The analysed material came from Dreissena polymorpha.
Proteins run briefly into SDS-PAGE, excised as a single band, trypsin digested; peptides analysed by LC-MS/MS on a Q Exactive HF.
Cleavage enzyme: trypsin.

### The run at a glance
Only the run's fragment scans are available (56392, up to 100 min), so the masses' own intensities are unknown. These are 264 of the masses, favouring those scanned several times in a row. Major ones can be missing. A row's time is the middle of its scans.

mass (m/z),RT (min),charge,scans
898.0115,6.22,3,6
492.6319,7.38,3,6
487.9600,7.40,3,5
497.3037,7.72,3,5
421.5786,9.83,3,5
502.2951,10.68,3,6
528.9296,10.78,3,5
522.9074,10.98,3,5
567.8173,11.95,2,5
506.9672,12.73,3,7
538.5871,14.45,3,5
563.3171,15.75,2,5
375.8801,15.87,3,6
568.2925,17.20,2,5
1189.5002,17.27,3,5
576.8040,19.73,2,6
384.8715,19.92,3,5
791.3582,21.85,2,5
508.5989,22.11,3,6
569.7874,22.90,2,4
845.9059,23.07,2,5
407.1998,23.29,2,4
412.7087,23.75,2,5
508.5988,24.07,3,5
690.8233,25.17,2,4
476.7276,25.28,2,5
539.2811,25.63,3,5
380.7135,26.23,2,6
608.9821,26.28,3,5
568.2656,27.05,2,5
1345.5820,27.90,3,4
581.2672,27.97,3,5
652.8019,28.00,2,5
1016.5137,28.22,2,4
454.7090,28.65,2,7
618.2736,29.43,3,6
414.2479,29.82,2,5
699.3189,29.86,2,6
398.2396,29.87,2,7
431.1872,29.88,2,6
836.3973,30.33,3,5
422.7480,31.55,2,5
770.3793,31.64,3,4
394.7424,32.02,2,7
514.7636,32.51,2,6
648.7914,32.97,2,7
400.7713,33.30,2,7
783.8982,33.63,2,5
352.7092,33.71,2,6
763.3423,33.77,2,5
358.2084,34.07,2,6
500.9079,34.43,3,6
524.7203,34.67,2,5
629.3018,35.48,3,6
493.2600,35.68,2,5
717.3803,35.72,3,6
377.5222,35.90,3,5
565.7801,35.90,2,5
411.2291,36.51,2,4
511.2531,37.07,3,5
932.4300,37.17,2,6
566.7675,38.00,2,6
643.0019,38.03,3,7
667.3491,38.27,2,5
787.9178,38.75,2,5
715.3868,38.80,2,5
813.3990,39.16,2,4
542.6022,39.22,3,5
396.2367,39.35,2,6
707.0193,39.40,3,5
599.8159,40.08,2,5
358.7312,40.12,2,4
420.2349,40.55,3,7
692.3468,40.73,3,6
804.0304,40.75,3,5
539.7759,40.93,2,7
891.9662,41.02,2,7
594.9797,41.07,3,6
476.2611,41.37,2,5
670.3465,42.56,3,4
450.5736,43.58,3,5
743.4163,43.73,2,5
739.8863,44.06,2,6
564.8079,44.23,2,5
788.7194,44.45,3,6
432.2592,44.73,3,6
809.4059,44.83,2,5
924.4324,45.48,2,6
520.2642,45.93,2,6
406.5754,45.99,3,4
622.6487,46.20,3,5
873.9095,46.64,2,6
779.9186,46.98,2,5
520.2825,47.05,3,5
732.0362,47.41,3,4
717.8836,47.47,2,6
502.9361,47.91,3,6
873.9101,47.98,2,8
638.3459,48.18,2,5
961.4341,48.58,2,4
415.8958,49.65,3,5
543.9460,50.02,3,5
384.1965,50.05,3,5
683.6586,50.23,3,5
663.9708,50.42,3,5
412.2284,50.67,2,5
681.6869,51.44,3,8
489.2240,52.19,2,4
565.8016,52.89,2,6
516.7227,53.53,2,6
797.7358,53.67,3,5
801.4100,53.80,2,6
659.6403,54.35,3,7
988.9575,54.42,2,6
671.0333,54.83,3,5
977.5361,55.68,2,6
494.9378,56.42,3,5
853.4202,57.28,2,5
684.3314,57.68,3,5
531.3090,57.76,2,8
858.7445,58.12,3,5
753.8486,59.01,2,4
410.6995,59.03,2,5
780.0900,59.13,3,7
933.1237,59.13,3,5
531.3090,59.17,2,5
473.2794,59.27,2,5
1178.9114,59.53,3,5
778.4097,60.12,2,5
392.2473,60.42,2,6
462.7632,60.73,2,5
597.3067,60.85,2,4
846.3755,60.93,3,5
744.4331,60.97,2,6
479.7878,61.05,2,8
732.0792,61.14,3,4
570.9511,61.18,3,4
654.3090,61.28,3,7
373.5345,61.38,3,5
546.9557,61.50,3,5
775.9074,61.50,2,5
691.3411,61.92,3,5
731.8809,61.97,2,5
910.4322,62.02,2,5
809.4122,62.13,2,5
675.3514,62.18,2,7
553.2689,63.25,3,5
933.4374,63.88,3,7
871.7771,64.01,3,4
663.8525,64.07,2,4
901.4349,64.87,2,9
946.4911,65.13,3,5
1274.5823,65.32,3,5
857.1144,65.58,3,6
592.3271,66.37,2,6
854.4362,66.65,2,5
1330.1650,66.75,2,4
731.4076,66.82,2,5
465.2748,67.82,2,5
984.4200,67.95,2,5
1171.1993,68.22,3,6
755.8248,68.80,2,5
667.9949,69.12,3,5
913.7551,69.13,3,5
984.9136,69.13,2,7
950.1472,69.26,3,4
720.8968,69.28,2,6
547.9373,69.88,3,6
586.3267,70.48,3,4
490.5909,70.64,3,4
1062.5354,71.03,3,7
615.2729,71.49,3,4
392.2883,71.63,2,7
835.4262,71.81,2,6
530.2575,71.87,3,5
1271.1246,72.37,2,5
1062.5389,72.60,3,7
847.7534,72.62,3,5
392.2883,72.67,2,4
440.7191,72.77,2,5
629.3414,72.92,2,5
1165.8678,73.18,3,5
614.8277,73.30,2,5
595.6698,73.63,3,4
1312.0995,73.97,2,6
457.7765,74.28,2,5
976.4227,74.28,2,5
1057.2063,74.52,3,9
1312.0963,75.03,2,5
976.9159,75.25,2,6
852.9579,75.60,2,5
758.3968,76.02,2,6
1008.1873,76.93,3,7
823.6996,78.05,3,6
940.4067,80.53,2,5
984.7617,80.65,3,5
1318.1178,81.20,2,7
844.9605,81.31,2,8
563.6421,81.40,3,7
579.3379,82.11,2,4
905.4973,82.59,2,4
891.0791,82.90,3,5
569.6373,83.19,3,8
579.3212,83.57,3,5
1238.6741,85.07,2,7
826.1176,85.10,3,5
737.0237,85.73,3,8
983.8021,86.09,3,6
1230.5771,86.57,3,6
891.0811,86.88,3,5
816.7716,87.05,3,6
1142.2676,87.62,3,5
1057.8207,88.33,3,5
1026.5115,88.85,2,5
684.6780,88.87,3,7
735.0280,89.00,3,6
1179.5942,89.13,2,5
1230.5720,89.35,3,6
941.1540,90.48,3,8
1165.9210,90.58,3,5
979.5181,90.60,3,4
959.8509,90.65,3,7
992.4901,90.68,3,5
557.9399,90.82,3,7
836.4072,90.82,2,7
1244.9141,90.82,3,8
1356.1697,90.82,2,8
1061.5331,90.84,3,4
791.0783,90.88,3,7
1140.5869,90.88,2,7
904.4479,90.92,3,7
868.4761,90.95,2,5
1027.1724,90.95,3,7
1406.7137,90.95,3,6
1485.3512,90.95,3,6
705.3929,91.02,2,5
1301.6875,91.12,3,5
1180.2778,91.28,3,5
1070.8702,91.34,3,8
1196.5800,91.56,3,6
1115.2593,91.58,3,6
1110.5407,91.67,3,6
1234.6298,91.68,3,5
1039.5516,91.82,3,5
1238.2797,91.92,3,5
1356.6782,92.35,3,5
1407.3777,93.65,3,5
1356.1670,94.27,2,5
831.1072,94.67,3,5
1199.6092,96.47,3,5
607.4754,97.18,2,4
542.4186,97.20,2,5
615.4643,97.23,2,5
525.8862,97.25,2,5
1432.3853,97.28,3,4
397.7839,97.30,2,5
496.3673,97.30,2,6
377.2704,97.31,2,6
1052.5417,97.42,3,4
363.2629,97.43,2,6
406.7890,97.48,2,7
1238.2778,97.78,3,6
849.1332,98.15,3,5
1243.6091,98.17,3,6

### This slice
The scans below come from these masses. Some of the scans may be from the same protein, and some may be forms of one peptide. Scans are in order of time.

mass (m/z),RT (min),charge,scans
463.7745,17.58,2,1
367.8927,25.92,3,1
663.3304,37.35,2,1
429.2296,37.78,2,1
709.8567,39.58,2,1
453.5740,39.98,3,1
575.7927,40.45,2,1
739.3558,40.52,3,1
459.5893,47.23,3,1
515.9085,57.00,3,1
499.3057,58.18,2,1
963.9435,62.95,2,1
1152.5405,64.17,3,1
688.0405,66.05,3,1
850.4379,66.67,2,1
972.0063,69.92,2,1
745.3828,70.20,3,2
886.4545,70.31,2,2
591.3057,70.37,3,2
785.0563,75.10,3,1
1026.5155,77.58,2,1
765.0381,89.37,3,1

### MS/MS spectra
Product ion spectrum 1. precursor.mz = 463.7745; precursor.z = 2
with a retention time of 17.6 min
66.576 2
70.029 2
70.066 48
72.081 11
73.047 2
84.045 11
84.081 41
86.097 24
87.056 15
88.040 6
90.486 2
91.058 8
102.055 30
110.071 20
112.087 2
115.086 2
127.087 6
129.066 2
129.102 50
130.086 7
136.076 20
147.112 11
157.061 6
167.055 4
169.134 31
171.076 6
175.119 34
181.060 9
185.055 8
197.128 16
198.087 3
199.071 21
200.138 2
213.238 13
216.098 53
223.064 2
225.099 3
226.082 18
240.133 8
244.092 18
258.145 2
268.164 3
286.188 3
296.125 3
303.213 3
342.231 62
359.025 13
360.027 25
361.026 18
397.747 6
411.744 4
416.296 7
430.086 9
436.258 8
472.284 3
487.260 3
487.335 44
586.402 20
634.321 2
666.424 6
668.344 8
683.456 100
Sequence: NEPVAIKR (99%)
Protein: Uncharacterized protein (DPMN_063148, A0A9D4C9Z0)
Peak assignments: imm P = 70.07; imm V = 72.08; imm E-18 = 84.05; imm K-17 = 84.08; imm L/I = 86.10; a1 = 87.06; imm E = 102.06; imm R-17 = 112.09; internal PV-28 = 169.13; y1 = 175.12; internal PV = 197.13; a2 = 216.10; b2-18 = 226.08; b2 = 244.09; internal PVA = 268.16; y2-17 = 286.19; y2 = 303.21; y6^2 = 342.23; y7-18^2 = 397.75; y3 = 416.30; y4 = 487.34; y5 = 586.40; y6-17 = 666.42; y6 = 683.46

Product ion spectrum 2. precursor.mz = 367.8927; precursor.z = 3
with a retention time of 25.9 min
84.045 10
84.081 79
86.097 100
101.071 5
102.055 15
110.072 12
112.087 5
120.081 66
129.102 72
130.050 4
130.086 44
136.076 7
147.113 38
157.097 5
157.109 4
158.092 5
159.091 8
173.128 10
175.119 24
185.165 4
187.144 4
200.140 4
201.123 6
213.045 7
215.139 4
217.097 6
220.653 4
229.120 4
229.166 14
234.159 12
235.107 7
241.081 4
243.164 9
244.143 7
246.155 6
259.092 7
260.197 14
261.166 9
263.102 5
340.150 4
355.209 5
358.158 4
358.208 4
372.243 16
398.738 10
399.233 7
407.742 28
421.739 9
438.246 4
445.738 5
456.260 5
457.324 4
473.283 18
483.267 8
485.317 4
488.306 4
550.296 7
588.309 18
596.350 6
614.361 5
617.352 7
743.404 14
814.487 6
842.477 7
Sequence: RSKLEEVLK (99%)
Protein: Uncharacterized protein (DPMN_109506, A0A9D4KAP8)
Peak assignments: imm E-18 = 84.05; imm K-17 = 84.08; imm L/I = 86.10; imm E = 102.06; imm R-17 = 112.09; y1-18 = 129.10; y1-17 = 130.09; y1 = 147.11; b4-18^2 = 234.16; b4^2 = 243.16; b2 = 244.14; y2 = 260.20; internal EEV-18 = 340.15; b3-17 = 355.21; internal EEV = 358.16; b7^2 = 421.74; a4 = 457.32; y8^2 = 473.28; b4 = 485.32; y4 = 488.31; b5-18 = 596.35; b5 = 614.36; y5 = 617.35; b6 = 743.40; b7 = 842.48

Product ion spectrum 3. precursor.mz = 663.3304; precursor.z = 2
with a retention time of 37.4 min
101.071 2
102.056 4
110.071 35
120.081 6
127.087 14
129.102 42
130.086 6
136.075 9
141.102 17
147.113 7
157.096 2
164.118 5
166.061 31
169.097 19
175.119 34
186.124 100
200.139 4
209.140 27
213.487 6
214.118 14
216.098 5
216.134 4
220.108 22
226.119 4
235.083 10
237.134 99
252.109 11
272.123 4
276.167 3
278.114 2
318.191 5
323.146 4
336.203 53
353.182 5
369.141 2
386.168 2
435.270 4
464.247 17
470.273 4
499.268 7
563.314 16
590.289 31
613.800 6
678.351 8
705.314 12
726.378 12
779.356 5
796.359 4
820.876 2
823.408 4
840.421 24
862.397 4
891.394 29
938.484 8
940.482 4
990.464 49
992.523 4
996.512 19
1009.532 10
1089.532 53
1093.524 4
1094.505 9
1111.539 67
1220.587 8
Sequence: VHVVWDTGQER (90%)
Protein: RING-type E3 ubiquitin transferase (DPMN_004161, A0A9D4MPV5)
Peak assignments: imm Q = 101.07; imm E = 102.06; imm H = 110.07; y1 = 175.12; a2 = 209.14; b2 = 237.13; b3-18 = 318.19; b3 = 336.20; b4 = 435.27; y5 = 590.29; y10^2 = 613.80; y6 = 705.31; y7 = 891.39; y8 = 990.46; y9 = 1089.53

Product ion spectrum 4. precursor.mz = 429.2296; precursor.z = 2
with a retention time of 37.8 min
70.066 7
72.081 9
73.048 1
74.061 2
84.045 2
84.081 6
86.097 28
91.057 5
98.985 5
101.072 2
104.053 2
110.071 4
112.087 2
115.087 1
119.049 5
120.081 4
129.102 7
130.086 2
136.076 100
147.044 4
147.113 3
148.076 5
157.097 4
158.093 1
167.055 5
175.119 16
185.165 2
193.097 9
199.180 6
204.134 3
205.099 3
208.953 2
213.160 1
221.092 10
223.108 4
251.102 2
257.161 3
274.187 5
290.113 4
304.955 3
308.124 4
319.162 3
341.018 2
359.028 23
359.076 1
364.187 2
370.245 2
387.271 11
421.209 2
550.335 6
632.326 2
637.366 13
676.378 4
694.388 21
Sequence: YGSYLVR (99%)
Protein: protein-tyrosine-phosphatase (DPMN_168460, A0A9D4IZN8)
Peak assignments: imm V = 72.08; imm L/I = 86.10; imm R-17 = 112.09; imm Y = 136.08; y1-17 = 158.09; y1 = 175.12; internal LV-28 = 185.17; a2 = 193.10; internal LV = 213.16; b2 = 221.09; internal SY-28 = 223.11; internal SY = 251.10; y2-17 = 257.16; y2 = 274.19; b3-18 = 290.11; b3 = 308.12; internal SYL = 364.19; y3-17 = 370.25; y3 = 387.27; internal GSYL = 421.21; y4 = 550.34; y5 = 637.37; y6-18 = 676.38; y6 = 694.39

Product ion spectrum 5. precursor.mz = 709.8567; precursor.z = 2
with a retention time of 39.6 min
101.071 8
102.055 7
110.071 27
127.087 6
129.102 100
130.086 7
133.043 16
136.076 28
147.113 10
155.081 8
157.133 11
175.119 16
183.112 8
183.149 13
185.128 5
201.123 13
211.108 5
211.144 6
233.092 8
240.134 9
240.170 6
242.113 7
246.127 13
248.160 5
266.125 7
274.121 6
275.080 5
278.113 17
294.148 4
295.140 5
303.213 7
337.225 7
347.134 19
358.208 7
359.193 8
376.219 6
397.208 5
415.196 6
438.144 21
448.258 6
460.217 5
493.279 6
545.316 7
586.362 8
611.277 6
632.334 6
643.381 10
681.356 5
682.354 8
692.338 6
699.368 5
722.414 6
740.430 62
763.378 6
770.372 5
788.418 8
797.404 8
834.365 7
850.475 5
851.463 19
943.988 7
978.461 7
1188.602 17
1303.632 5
Sequence: YNC(+57.02)IQPGPIQTK (99%)
Protein: 2,4-dienoyl-CoA reductase, mitochondrial (DPMN_170479, A0A9D4DZC3)
Peak assignments: imm Q = 101.07; y1-18 = 129.10; y1-17 = 130.09; imm C(cam) = 133.04; imm Y = 136.08; y1 = 147.11; y2 = 248.16; b2 = 278.11; y3-18 = 358.21; y3-17 = 359.19; y3 = 376.22; b3 = 438.14; internal PGPIQ = 493.28; y5 = 586.36; y6 = 643.38; y7-18 = 722.41; y7 = 740.43; y8-18 = 850.48; y8-17 = 851.46

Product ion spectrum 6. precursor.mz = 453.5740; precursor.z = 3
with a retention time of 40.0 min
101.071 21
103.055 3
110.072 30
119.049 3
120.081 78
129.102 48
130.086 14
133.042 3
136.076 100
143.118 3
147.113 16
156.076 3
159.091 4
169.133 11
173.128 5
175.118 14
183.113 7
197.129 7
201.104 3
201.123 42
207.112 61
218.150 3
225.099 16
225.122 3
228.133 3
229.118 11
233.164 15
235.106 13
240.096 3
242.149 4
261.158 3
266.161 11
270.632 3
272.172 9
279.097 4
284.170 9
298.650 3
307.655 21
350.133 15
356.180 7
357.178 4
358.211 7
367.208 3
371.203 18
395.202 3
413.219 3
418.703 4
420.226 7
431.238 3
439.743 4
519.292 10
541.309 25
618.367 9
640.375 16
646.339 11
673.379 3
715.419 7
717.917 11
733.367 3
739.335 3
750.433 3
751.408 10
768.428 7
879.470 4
Sequence: AYDLQQVGISHK (99%)
Protein: RING-type E3 ubiquitin transferase (DPMN_004161, A0A9D4MPV5)
Peak assignments: imm Q = 101.07; imm H = 110.07; y1-18 = 129.10; y1-17 = 130.09; imm Y = 136.08; y1 = 147.11; internal IS-28 = 173.13; internal IS-18 = 183.11; internal IS = 201.12; a2 = 207.11; internal SH = 225.10; internal QV = 228.13; internal DL = 229.12; b2 = 235.11; internal LQ = 242.15; y2-18 = 266.16; internal YD = 279.10; y2 = 284.17; b3 = 350.13; internal DLQ = 357.18; y3 = 371.20; internal GISH = 395.20; y8-18^2 = 439.74; y5 = 541.31; y6 = 640.38; y7-18 = 750.43; y7-17 = 751.41; y7 = 768.43; y8-17 = 879.47

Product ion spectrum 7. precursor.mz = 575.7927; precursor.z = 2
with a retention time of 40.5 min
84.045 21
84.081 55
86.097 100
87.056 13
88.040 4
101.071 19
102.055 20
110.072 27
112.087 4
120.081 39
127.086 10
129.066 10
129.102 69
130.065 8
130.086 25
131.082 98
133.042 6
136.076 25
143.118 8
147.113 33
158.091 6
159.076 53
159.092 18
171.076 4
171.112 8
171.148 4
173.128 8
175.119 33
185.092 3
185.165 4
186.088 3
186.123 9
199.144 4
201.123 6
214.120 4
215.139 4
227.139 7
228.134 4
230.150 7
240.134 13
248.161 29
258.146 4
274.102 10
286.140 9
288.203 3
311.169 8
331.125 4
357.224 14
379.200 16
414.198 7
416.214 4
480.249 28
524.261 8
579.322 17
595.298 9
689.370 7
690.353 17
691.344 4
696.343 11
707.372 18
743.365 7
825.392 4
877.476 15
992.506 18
Sequence: SADGLQVTMTK (99%)
Protein: Uncharacterized protein (DPMN_029098, A0A9D4LVV3)
Peak assignments: imm Q-17 = 84.05; imm K-17 = 84.08; imm L/I = 86.10; imm D = 88.04; imm Q = 101.07; y1-18 = 129.10; y1-17 = 130.09; a2 = 131.08; internal GL-28 = 143.12; y1 = 147.11; b2 = 159.08; internal GL = 171.11; internal VT-28 = 173.13; internal VT = 201.12; internal QV = 228.13; y2-18 = 230.15; y2 = 248.16; b3 = 274.10; internal DGL = 286.14; b4 = 331.13; y3 = 379.20; internal DGLQ = 414.20; y4 = 480.25; y5 = 579.32; y6-18 = 689.37; y6-17 = 690.35; y6 = 707.37; y8 = 877.48; y9 = 992.51

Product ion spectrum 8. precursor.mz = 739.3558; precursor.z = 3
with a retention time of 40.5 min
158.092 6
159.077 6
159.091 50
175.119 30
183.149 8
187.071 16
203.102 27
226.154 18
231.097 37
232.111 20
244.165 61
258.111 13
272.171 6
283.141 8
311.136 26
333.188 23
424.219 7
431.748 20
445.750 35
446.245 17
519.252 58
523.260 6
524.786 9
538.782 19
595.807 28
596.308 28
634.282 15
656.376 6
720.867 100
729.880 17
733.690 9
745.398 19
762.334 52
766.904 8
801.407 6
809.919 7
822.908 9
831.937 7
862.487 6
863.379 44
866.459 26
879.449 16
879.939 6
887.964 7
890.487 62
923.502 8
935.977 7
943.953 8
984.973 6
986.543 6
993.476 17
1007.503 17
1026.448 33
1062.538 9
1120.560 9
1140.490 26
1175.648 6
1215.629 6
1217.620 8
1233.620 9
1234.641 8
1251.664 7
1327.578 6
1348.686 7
Sequence: TEVIRGPHWNYTGADGETGR (99%)
Protein: RING-type E3 ubiquitin transferase (DPMN_004161, A0A9D4MPV5)
Peak assignments: y1-17 = 158.09; internal TG = 159.08; imm W = 159.09; y1 = 175.12; internal AD = 187.07; a2 = 203.10; b2 = 231.10; y3 = 333.19; b8^2 = 445.75; y5 = 519.25; b9^2 = 538.78; b10^2 = 595.81; b10^2+i = 596.31; y6 = 634.28; b6 = 656.38; p-17^3 = 733.69; y8 = 762.33; a8 = 862.49; y9 = 863.38; b8 = 890.49; y17^2 = 943.95; y18-17^2 = 984.97; y18^2 = 993.48; y10 = 1026.45; y11 = 1140.49

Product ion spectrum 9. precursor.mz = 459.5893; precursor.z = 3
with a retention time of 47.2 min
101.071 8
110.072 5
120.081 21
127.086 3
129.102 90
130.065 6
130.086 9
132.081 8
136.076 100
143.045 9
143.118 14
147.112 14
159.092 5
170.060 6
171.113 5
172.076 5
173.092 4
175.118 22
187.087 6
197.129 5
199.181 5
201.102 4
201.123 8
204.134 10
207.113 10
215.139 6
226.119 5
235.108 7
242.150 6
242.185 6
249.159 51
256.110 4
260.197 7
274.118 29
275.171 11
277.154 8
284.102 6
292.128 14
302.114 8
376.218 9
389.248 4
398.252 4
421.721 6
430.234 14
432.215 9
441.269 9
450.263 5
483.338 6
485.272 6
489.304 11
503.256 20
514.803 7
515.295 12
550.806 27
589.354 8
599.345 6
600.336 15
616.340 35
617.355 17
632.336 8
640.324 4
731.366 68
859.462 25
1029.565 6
Sequence: LYAGLKDLAQER (99%)
Protein: Uncharacterized protein (DPMN_109506, A0A9D4KAP8)
Peak assignments: imm Q = 101.07; imm Y = 136.08; internal GL-28 = 143.12; internal GL = 171.11; y1 = 175.12; internal YA-28 = 207.11; internal YA = 235.11; internal AGL = 242.15; internal LK = 242.19; a2 = 249.16; b2 = 277.15; internal YAG = 292.13; y7-17^2 = 421.72; y7^2 = 430.23; y3 = 432.22; y4 = 503.26; y10^2 = 550.81; y5 = 616.34; y11^2 = 632.34; y6 = 731.37; y7 = 859.46; y9 = 1029.57

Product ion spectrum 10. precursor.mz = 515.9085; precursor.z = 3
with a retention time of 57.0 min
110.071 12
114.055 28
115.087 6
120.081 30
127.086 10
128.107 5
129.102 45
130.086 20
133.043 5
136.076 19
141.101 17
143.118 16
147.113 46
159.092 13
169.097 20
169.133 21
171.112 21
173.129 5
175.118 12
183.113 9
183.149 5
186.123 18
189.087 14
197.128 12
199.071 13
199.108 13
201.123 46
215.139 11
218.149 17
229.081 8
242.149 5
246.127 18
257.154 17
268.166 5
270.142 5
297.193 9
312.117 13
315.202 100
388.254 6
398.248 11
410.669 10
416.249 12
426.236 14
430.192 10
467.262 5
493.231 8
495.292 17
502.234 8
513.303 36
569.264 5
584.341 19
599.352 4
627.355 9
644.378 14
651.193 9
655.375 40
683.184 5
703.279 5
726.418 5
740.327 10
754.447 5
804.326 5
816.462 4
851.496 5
Sequence: none found

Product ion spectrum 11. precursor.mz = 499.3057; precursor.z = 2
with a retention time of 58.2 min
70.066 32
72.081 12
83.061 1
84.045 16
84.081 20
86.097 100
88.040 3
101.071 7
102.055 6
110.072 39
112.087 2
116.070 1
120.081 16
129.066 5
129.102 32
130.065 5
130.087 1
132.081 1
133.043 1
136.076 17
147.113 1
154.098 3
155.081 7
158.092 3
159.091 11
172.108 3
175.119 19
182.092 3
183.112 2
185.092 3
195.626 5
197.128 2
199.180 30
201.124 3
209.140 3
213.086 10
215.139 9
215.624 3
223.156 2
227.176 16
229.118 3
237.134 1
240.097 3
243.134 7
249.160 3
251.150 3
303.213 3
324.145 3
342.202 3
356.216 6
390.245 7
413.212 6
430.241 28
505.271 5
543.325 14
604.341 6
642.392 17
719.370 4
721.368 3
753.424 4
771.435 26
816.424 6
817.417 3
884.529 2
Sequence: LLEVLPTGR (99%)
Protein: 2,4-dienoyl-CoA reductase, mitochondrial (DPMN_170479, A0A9D4DZC3)
Peak assignments: imm P = 70.07; imm V = 72.08; imm E-18 = 84.05; imm L/I = 86.10; imm E = 102.06; imm R-17 = 112.09; y1-17 = 158.09; y1 = 175.12; a2 = 199.18; internal EV-28 = 201.12; internal LE-28 = 215.14; y4^2 = 215.62; b2 = 227.18; internal EV = 229.12; internal LE = 243.13; internal LEV = 342.20; b3 = 356.22; y4-17 = 413.21; y4 = 430.24; y5 = 543.33; y6 = 642.39; y7-18 = 753.42; y7 = 771.44

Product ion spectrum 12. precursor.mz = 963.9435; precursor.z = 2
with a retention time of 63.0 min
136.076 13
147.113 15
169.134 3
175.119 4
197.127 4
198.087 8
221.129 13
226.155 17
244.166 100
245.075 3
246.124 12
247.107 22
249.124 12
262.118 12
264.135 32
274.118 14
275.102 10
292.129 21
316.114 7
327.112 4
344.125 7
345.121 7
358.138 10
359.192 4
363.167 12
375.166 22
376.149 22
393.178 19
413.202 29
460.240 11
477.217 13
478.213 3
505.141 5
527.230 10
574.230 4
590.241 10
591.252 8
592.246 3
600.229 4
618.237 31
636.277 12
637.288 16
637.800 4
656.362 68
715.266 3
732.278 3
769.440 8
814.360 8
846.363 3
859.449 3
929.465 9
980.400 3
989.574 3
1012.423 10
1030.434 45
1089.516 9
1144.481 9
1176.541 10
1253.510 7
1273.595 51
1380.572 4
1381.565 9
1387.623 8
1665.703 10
Sequence: QYTFNPSC(+57.02)C(+57.02)LPVTDPK (99%)
Protein: RING-type E3 ubiquitin transferase (DPMN_004161, A0A9D4MPV5)
Peak assignments: imm Y = 136.08; y1 = 147.11; internal PV-28 = 169.13; internal PV = 197.13; internal TF-28 = 221.13; y2-18 = 226.16; y2 = 244.17; internal TF = 249.12; internal FN = 262.12; a2 = 264.14; b2-18 = 274.12; b2-17 = 275.10; b2 = 292.13; internal PSC(+57.02)-18 = 327.11; internal PSC(+57.02) = 345.12; y3 = 359.19; internal TFN = 363.17; b3-18 = 375.17; b3-17 = 376.15; b3 = 393.18; internal PVTD = 413.20; y4 = 460.24; internal PSC(+57.02)C(+57.02)L = 618.24; b5-18 = 636.28; y6 = 656.36; y7 = 769.44; y8 = 929.47; b8-18 = 980.40; y9 = 1089.52; y10 = 1176.54; b10-18 = 1253.51; y11 = 1273.60; y12 = 1387.62; b14-18 = 1665.70

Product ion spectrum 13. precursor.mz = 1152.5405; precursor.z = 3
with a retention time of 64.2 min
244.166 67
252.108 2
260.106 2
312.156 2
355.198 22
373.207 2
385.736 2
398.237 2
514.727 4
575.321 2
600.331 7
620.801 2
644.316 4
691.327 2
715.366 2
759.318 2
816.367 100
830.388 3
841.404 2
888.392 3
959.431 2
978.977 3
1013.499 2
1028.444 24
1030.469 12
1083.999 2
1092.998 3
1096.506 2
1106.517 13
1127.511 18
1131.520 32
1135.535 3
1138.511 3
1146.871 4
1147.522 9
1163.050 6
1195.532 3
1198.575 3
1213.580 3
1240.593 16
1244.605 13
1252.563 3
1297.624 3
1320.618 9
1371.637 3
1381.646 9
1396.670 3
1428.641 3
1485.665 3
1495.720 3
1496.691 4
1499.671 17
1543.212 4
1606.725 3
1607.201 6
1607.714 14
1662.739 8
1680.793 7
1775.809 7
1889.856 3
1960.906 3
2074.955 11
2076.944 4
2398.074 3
Sequence: VC(+57.02)LRDGDPDVLGSDYINANHITAEDDNIEPK (99%)
Protein: protein-tyrosine-phosphatase (DPMN_168460, A0A9D4IZN8)
Peak assignments: y2 = 244.17; internal NH = 252.11; b2 = 260.11; internal PDV = 312.16; y3-18 = 355.20; y3 = 373.21; b9^2 = 514.73; y5 = 600.33; b11^2 = 620.80; b5 = 644.32; y12^2 = 691.33; y6 = 715.37; b7 = 816.37; y7 = 830.39; y8 = 959.43; y17^2 = 978.98; b9 = 1028.44; y9 = 1030.47; b20^2 = 1106.52; b10 = 1127.51; y10 = 1131.52; p-17^3 = 1146.87; b21^2 = 1163.05; b22^2 = 1213.58; b11 = 1240.59; y11 = 1244.61; b12 = 1297.62; y24^2 = 1320.62; y12 = 1381.65; b26^2 = 1428.64; b27^2 = 1485.67; y13 = 1495.72; b14 = 1499.67; b29^2 = 1606.73; b15 = 1662.74; y15 = 1680.79; b16 = 1775.81; b17 = 1889.86; b18 = 1960.91; b19 = 2074.96

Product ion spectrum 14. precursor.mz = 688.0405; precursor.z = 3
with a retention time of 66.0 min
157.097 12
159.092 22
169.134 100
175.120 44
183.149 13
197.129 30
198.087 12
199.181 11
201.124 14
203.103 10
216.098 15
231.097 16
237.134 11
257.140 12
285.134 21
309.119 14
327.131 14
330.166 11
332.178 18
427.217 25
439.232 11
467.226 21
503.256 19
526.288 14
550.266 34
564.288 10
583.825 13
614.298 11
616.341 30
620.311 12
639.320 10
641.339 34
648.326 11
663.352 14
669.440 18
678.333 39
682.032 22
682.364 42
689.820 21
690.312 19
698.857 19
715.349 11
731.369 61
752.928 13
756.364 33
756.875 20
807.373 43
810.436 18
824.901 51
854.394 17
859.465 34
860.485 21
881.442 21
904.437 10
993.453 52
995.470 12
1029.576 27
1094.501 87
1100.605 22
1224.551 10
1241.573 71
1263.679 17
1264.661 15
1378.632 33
Relative to scan 9, the neutral mass is about 685.35 Da heavier. Shared peaks include scan 9's y1, y4, y5, y6, y7 and y9.
Sequence: QSQVDKLYAGLKDLAQER (90%)
Protein: Uncharacterized protein (DPMN_109506, A0A9D4KAP8)
Peak assignments: y1 = 175.12; b2-18 = 198.09; b2 = 216.10; b3-17 = 327.13; y4 = 503.26; y5 = 616.34; p-18^3 = 682.03; p-17^3 = 682.36; y6 = 731.37; y13^2 = 752.93; y14^2 = 810.44; y7 = 859.47; y9 = 1029.58; y10 = 1100.61; y11 = 1263.68
Probably co-isolated: GVPVTEVHFTWENQNFR/3 at m/z 687.34, with b2 = 157.10; y4 = 564.29; y5 = 678.33; y6 = 807.37; y7 = 993.45; y8 = 1094.50; y9 = 1241.57; y10 = 1378.63

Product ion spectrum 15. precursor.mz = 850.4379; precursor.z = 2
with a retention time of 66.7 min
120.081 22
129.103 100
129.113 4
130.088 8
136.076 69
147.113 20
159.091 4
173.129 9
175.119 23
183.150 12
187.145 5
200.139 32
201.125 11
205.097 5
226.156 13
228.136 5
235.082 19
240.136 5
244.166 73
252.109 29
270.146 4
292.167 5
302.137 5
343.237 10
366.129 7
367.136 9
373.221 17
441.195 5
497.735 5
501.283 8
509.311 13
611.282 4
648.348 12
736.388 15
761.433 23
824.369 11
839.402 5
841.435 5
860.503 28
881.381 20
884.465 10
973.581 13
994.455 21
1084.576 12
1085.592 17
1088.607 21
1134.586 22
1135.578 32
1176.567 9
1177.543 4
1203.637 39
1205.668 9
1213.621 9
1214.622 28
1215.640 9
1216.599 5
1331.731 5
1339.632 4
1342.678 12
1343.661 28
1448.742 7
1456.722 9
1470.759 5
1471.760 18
Sequence: NHDETNLGILSYVPK (99%)
Protein: RING-type E3 ubiquitin transferase (DPMN_004161, A0A9D4MPV5)
Peak assignments: y1-18 = 129.10; y1-17 = 130.09; imm Y = 136.08; y1 = 147.11; y2-18 = 226.16; b2-17 = 235.08; y2 = 244.17; b2 = 252.11; y3 = 343.24; b3 = 367.14; b8^2 = 441.20; b9^2 = 497.74; b7 = 824.37; p-18^2 = 841.44; b8 = 881.38; b9 = 994.46; b11-18 = 1176.57; b11-17 = 1177.54; b12-18 = 1339.63; y13 = 1448.74; b13 = 1456.72
Probably co-isolated: FGYKDDIVLFQPTR/2 at m/z 849.95, with y1 = 175.12; b2 = 205.10; y3 = 373.22; y4 = 501.28; b5 = 611.28; y5 = 648.35; y6 = 761.43; b7 = 839.40; y7 = 860.50; y8 = 973.58; y9 = 1088.61; y10 = 1203.64; y11 = 1331.73

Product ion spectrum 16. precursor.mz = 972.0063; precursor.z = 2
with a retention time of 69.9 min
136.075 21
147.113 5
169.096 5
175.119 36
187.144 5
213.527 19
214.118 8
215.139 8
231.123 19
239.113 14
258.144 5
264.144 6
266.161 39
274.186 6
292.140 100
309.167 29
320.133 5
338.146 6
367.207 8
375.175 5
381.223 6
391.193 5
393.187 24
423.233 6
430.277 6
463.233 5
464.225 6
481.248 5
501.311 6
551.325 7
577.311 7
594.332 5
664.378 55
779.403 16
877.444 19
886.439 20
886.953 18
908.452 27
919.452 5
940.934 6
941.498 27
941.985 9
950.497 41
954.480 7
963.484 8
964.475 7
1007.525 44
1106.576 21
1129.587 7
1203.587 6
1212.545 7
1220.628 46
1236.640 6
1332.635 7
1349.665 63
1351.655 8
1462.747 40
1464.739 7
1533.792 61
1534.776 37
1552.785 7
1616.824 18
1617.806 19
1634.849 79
Sequence: (+43.01)-KHTALENVVEDYAGVVR (50%); alternatively K(+43.01)HTALENVVEDYAGVVR (40%)
The fragments leave the site open.
Protein: Uncharacterized protein (DPMN_109506, A0A9D4KAP8)
Peak assignments, taking the likeliest candidate: imm Y = 136.08; y1 = 175.12; internal NV = 214.12; internal HT = 239.11; y2 = 274.19; b2-17 = 292.14; b2 = 309.17; b3-17 = 393.19; internal HTAL = 423.23; y4 = 430.28; b4-18 = 463.23; b4-17 = 464.23; b4 = 481.25; y5 = 501.31; b5-17 = 577.31; b5 = 594.33; y6 = 664.38; y7 = 779.40; y16-18^2 = 877.44; y16^2 = 886.44; y8 = 908.45; b8-17 = 919.45; p-17^2 = 963.48; y9 = 1007.53; y10 = 1106.58; y11-17 = 1203.59; y11 = 1220.63; y12-17 = 1332.64; y12 = 1349.67; y13 = 1462.75; y14 = 1533.79; y15-18 = 1616.82; y15-17 = 1617.81; y15 = 1634.85

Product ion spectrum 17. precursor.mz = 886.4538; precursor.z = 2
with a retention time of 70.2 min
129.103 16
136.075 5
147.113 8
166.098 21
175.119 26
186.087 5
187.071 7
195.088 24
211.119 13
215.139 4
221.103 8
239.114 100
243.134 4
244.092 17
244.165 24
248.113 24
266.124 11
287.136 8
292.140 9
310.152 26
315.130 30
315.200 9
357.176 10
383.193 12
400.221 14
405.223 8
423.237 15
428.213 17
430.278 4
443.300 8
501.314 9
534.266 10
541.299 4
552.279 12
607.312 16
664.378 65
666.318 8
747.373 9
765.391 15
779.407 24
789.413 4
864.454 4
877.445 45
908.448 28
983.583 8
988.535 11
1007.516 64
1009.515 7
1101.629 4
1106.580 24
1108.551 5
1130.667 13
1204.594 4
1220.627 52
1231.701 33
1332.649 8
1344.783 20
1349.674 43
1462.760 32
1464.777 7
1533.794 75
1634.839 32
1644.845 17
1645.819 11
Sequence: HTALENVVEDYAGVVR (99%)
Protein: Uncharacterized protein (DPMN_109506, A0A9D4KAP8)
Peak assignments: imm Y = 136.08; y1 = 175.12; a2 = 211.12; internal LE-28 = 215.14; b2-18 = 221.10; b2 = 239.11; internal LE = 243.13; internal EN = 244.09; b3-18 = 292.14; b3 = 310.15; internal LEN = 357.18; b4-18 = 405.22; b4 = 423.24; y4 = 430.28; y5 = 501.31; b5-18 = 534.27; b5 = 552.28; y6 = 664.38; b6 = 666.32; b7-18 = 747.37; b7 = 765.39; y7 = 779.41; b8 = 864.45; p-18^2 = 877.45; y8 = 908.45; y9 = 1007.52; y10 = 1106.58; y11 = 1220.63; y12-17 = 1332.65; y12 = 1349.67; y13 = 1462.76; y14 = 1533.79; y15 = 1634.84
Probably co-isolated: AGGEILTFDQLALKAPK/2 at m/z 886.50, with y1 = 147.11; b3 = 186.09; y2 = 244.17; b4 = 315.13; y3 = 315.20; b5 = 428.21; y4 = 443.30; b6 = 541.30; b8 = 789.41; y9 = 983.58; y11 = 1231.70; y12 = 1344.78

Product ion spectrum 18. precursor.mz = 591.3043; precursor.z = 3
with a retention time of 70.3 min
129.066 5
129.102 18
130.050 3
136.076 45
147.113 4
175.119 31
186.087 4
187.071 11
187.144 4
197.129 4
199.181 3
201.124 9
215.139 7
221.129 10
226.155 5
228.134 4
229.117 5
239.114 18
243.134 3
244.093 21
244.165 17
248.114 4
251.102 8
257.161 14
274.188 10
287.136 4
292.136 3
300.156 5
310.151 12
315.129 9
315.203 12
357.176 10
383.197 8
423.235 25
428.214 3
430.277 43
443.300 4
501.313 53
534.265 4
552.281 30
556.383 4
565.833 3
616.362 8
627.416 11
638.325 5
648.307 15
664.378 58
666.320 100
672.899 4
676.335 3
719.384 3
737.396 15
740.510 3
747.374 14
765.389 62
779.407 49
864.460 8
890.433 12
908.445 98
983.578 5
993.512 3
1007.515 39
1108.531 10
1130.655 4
The same neutral mass as scan 17, at another charge and at about the same time. Shared peaks include that scan's b8, y1, y4, y5, y6, y7, y8 and y9.
Sequence: HTALENVVEDYAGVVR (99%)
Protein: Uncharacterized protein (DPMN_109506, A0A9D4KAP8)
Peak assignments: imm Y = 136.08; y1 = 175.12; internal VE-28 = 201.12; internal LE-28 = 215.14; internal AGV = 228.13; internal VE = 229.12; b2 = 239.11; internal LE = 243.13; internal EN = 244.09; y2-17 = 257.16; y2 = 274.19; b3-18 = 292.14; b3 = 310.15; internal LEN = 357.18; b7^2 = 383.20; b4 = 423.24; y4 = 430.28; y5 = 501.31; b5-18 = 534.27; b5 = 552.28; a6 = 638.33; b6-18 = 648.31; y6 = 664.38; b6 = 666.32; a7 = 737.40; b7-18 = 747.37; b7 = 765.39; y7 = 779.41; b8 = 864.46; y8-18 = 890.43; y8 = 908.45; b9 = 993.51; y9 = 1007.52; b10 = 1108.53
Probably co-isolated: AGGEILTFDQLALKAPK/3 at m/z 591.34, with b2 = 129.07; y1 = 147.11; b3 = 186.09; y2 = 244.17; b4 = 315.13; y3 = 315.20; b5 = 428.21; y4 = 443.30; y5 = 556.38; y6 = 627.42; y10 = 1130.66

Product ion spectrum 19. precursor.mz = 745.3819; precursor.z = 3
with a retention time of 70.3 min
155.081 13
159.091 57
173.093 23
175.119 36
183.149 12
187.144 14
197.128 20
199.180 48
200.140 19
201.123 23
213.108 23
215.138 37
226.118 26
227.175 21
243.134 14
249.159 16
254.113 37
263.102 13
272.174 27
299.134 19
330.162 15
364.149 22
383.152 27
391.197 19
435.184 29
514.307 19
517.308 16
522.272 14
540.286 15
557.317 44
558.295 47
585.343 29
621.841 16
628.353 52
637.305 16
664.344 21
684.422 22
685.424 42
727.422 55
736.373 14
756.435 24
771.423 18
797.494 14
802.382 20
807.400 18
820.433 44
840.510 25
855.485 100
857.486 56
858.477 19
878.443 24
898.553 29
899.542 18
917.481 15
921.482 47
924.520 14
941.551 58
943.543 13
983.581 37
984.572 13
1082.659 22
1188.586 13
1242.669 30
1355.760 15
Sequence: (+42.01)-AGTEYESVLC(+57.02)VKPTVHVFR (90%)
Protein: NECAP PHear domain-containing protein (DPMN_119947, A0A9D4GJ14)
Peak assignments: y1 = 175.12; b3-18 = 254.11; b4-18 = 383.15; y10^2 = 621.84; y13^2 = 771.42; y7 = 855.49; y15^2 = 917.48; y8 = 983.58; y9 = 1082.66; y10 = 1242.67; y11 = 1355.76

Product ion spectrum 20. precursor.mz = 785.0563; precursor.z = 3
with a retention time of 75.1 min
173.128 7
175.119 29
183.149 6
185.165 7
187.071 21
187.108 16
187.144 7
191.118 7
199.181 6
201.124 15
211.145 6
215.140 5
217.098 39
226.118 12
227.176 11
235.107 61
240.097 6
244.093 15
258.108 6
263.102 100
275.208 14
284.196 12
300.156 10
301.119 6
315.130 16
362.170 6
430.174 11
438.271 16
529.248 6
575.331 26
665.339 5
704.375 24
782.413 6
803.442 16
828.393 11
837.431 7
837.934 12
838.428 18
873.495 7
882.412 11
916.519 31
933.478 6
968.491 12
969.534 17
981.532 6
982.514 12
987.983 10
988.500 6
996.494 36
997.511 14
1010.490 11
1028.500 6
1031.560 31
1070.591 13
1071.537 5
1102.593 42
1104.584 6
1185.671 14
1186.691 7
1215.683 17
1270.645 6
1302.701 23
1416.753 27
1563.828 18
Sequence: FDVGGGEQFNSLADLVEHYKK (99%)
Protein: protein-tyrosine-phosphatase (DPMN_168460, A0A9D4IZN8)
Peak assignments: internal SL-28 = 173.13; internal GE = 187.07; internal SL = 201.12; a2 = 235.11; internal EQ-18 = 240.10; internal GGE = 244.09; internal EQ = 258.11; b2 = 263.10; y2 = 275.21; internal LAD = 300.16; internal GEQ = 315.13; b3 = 362.17; internal EHY = 430.17; y3 = 438.27; y4 = 575.33; y5 = 704.38; y13^2 = 782.41; y6 = 803.44; y14-18^2 = 837.43; y14-17^2 = 837.93; y14-17^2+i = 838.43; y7 = 916.52; y18-17^2 = 987.98; y18^2 = 996.49; y8 = 1031.56; y9 = 1102.59; y10 = 1215.68; y11 = 1302.70; y12 = 1416.75; y13 = 1563.83

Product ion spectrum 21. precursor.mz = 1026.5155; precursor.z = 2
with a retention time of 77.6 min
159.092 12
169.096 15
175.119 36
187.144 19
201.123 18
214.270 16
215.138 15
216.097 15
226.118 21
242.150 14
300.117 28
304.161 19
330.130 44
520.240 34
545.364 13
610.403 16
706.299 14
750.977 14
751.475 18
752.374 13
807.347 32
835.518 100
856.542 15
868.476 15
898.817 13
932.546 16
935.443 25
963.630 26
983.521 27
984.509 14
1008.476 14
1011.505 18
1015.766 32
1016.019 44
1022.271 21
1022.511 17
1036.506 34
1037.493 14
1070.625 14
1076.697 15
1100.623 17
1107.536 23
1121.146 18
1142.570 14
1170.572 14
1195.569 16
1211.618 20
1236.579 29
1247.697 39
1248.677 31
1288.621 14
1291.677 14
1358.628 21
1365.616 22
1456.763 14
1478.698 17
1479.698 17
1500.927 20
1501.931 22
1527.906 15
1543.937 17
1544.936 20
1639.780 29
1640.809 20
Sequence: TGNC(+57.02)TNGVFDEPTIATILK as its M+1 isotope (50%); alternatively TGNC(+57.02)TN(+0.98)GVFDEPTIATILK (5%)
A deamidated peptide is hard to tell from a heavier isotope of the unmodified one.
Protein: Uncharacterized protein (DPMN_063148, A0A9D4C9Z0), if the peptide is right
Peak assignments, taking the likeliest candidate: y5 = 545.36; y8 = 856.54; y10 = 1100.62; y11 = 1247.70

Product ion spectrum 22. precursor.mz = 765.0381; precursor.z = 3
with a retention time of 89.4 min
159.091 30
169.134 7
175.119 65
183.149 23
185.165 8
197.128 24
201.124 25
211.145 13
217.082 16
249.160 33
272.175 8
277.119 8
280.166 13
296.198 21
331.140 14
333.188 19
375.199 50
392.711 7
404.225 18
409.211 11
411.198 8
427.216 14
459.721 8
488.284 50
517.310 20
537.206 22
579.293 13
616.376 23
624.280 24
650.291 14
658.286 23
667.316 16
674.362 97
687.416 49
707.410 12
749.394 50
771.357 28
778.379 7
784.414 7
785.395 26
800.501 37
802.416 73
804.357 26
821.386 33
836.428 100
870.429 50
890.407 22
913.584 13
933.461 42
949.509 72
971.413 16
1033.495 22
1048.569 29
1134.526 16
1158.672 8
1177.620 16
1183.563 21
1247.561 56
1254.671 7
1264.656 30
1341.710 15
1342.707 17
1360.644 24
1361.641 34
Sequence: LYM(+15.99)LSHEIEDLMQWIAER (90%)
Protein: a variant or close relative of Uncharacterized protein (DPMN_109506, A0A9D4KAP8)
Peak assignments: imm W = 159.09; y1 = 175.12; a2 = 249.16; y3 = 375.20; y6-18^2 = 392.71; y4 = 488.28; b10^2 = 624.28; y5 = 674.36; y6-18 = 784.41; y6-17 = 785.40; y6 = 802.42; b7 = 890.41; y7 = 933.46; b10-64 = 1183.56; b10 = 1247.56; b11 = 1360.64; b11+i = 1361.64

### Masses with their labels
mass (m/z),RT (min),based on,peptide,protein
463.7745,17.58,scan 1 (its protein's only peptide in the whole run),NEPVAIKR,Uncharacterized protein (A0A9D4C9Z0) (rests on one peptide)
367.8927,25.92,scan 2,RSKLEEVLK,Uncharacterized protein (A0A9D4KAP8)
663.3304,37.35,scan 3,VHVVWDTGQER,RING-type E3 ubiquitin transferase (A0A9D4MPV5)
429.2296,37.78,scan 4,YGSYLVR,protein-tyrosine-phosphatase (A0A9D4IZN8)
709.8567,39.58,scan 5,YNC(+57.02)IQPGPIQTK,"2,4-dienoyl-CoA reductase, mitochondrial (A0A9D4DZC3)"
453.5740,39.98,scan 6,AYDLQQVGISHK,RING-type E3 ubiquitin transferase (A0A9D4MPV5)
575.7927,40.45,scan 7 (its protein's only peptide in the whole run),SADGLQVTMTK,Uncharacterized protein (A0A9D4LVV3) (rests on one peptide)
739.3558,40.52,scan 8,TEVIRGPHWNYTGADGETGR,RING-type E3 ubiquitin transferase (A0A9D4MPV5)
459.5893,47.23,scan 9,LYAGLKDLAQER,Uncharacterized protein (A0A9D4KAP8)
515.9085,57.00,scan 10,unknown,-
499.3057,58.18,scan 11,LLEVLPTGR,"2,4-dienoyl-CoA reductase, mitochondrial (A0A9D4DZC3)"
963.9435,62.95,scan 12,QYTFNPSC(+57.02)C(+57.02)LPVTDPK,RING-type E3 ubiquitin transferase (A0A9D4MPV5)
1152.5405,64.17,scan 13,VC(+57.02)LRDGDPDVLGSDYINANHITAEDDNIEPK,protein-tyrosine-phosphatase (A0A9D4IZN8)
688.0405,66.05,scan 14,QSQVDKLYAGLKDLAQER,Uncharacterized protein (A0A9D4KAP8)
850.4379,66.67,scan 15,NHDETNLGILSYVPK,RING-type E3 ubiquitin transferase (A0A9D4MPV5)
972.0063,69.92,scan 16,(+43.01)-KHTALENVVEDYAGVVR (site uncertain),Uncharacterized protein (A0A9D4KAP8)
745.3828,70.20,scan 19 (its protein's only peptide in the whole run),(+42.01)-AGTEYESVLC(+57.02)VKPTVHVFR,NECAP PHear domain-containing protein (A0A9D4GJ14) (rests on one peptide)
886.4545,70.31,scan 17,HTALENVVEDYAGVVR,Uncharacterized protein (A0A9D4KAP8)
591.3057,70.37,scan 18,HTALENVVEDYAGVVR,Uncharacterized protein (A0A9D4KAP8)
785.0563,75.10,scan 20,FDVGGGEQFNSLADLVEHYKK,protein-tyrosine-phosphatase (A0A9D4IZN8)
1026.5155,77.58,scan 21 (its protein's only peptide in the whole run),TGNC(+57.02)TNGVFDEPTIATILK as its M+1 isotope (uncertain),"Uncharacterized protein (A0A9D4C9Z0), if the peptide is right (rests on one peptide)"
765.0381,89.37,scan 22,LYM(+15.99)LSHEIEDLMQWIAER,a variant or close relative of Uncharacterized protein (A0A9D4KAP8)

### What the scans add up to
- Scans 2, 9, 14, 16, 17, 18 and 22: 6 peptides of Uncharacterized protein (DPMN_109506, A0A9D4KAP8) or of its close relatives.
- Scans 3, 6, 8, 12 and 15: 5 peptides of RING-type E3 ubiquitin transferase (DPMN_004161, A0A9D4MPV5). These scans cover residues 75-89, 96-106, 120-131, 203-222 and 392-407 of its 498 residues.
- Scans 4, 13 and 20: 3 peptides of protein-tyrosine-phosphatase (DPMN_168460, A0A9D4IZN8). These scans cover residues 86-92, 125-145 and 240-270 of its 649 residues.
- Scans 5 and 11: 2 peptides of 2,4-dienoyl-CoA reductase, mitochondrial (DPMN_170479, A0A9D4DZC3). These scans cover residues 185-196 and 212-220 of its 285 residues.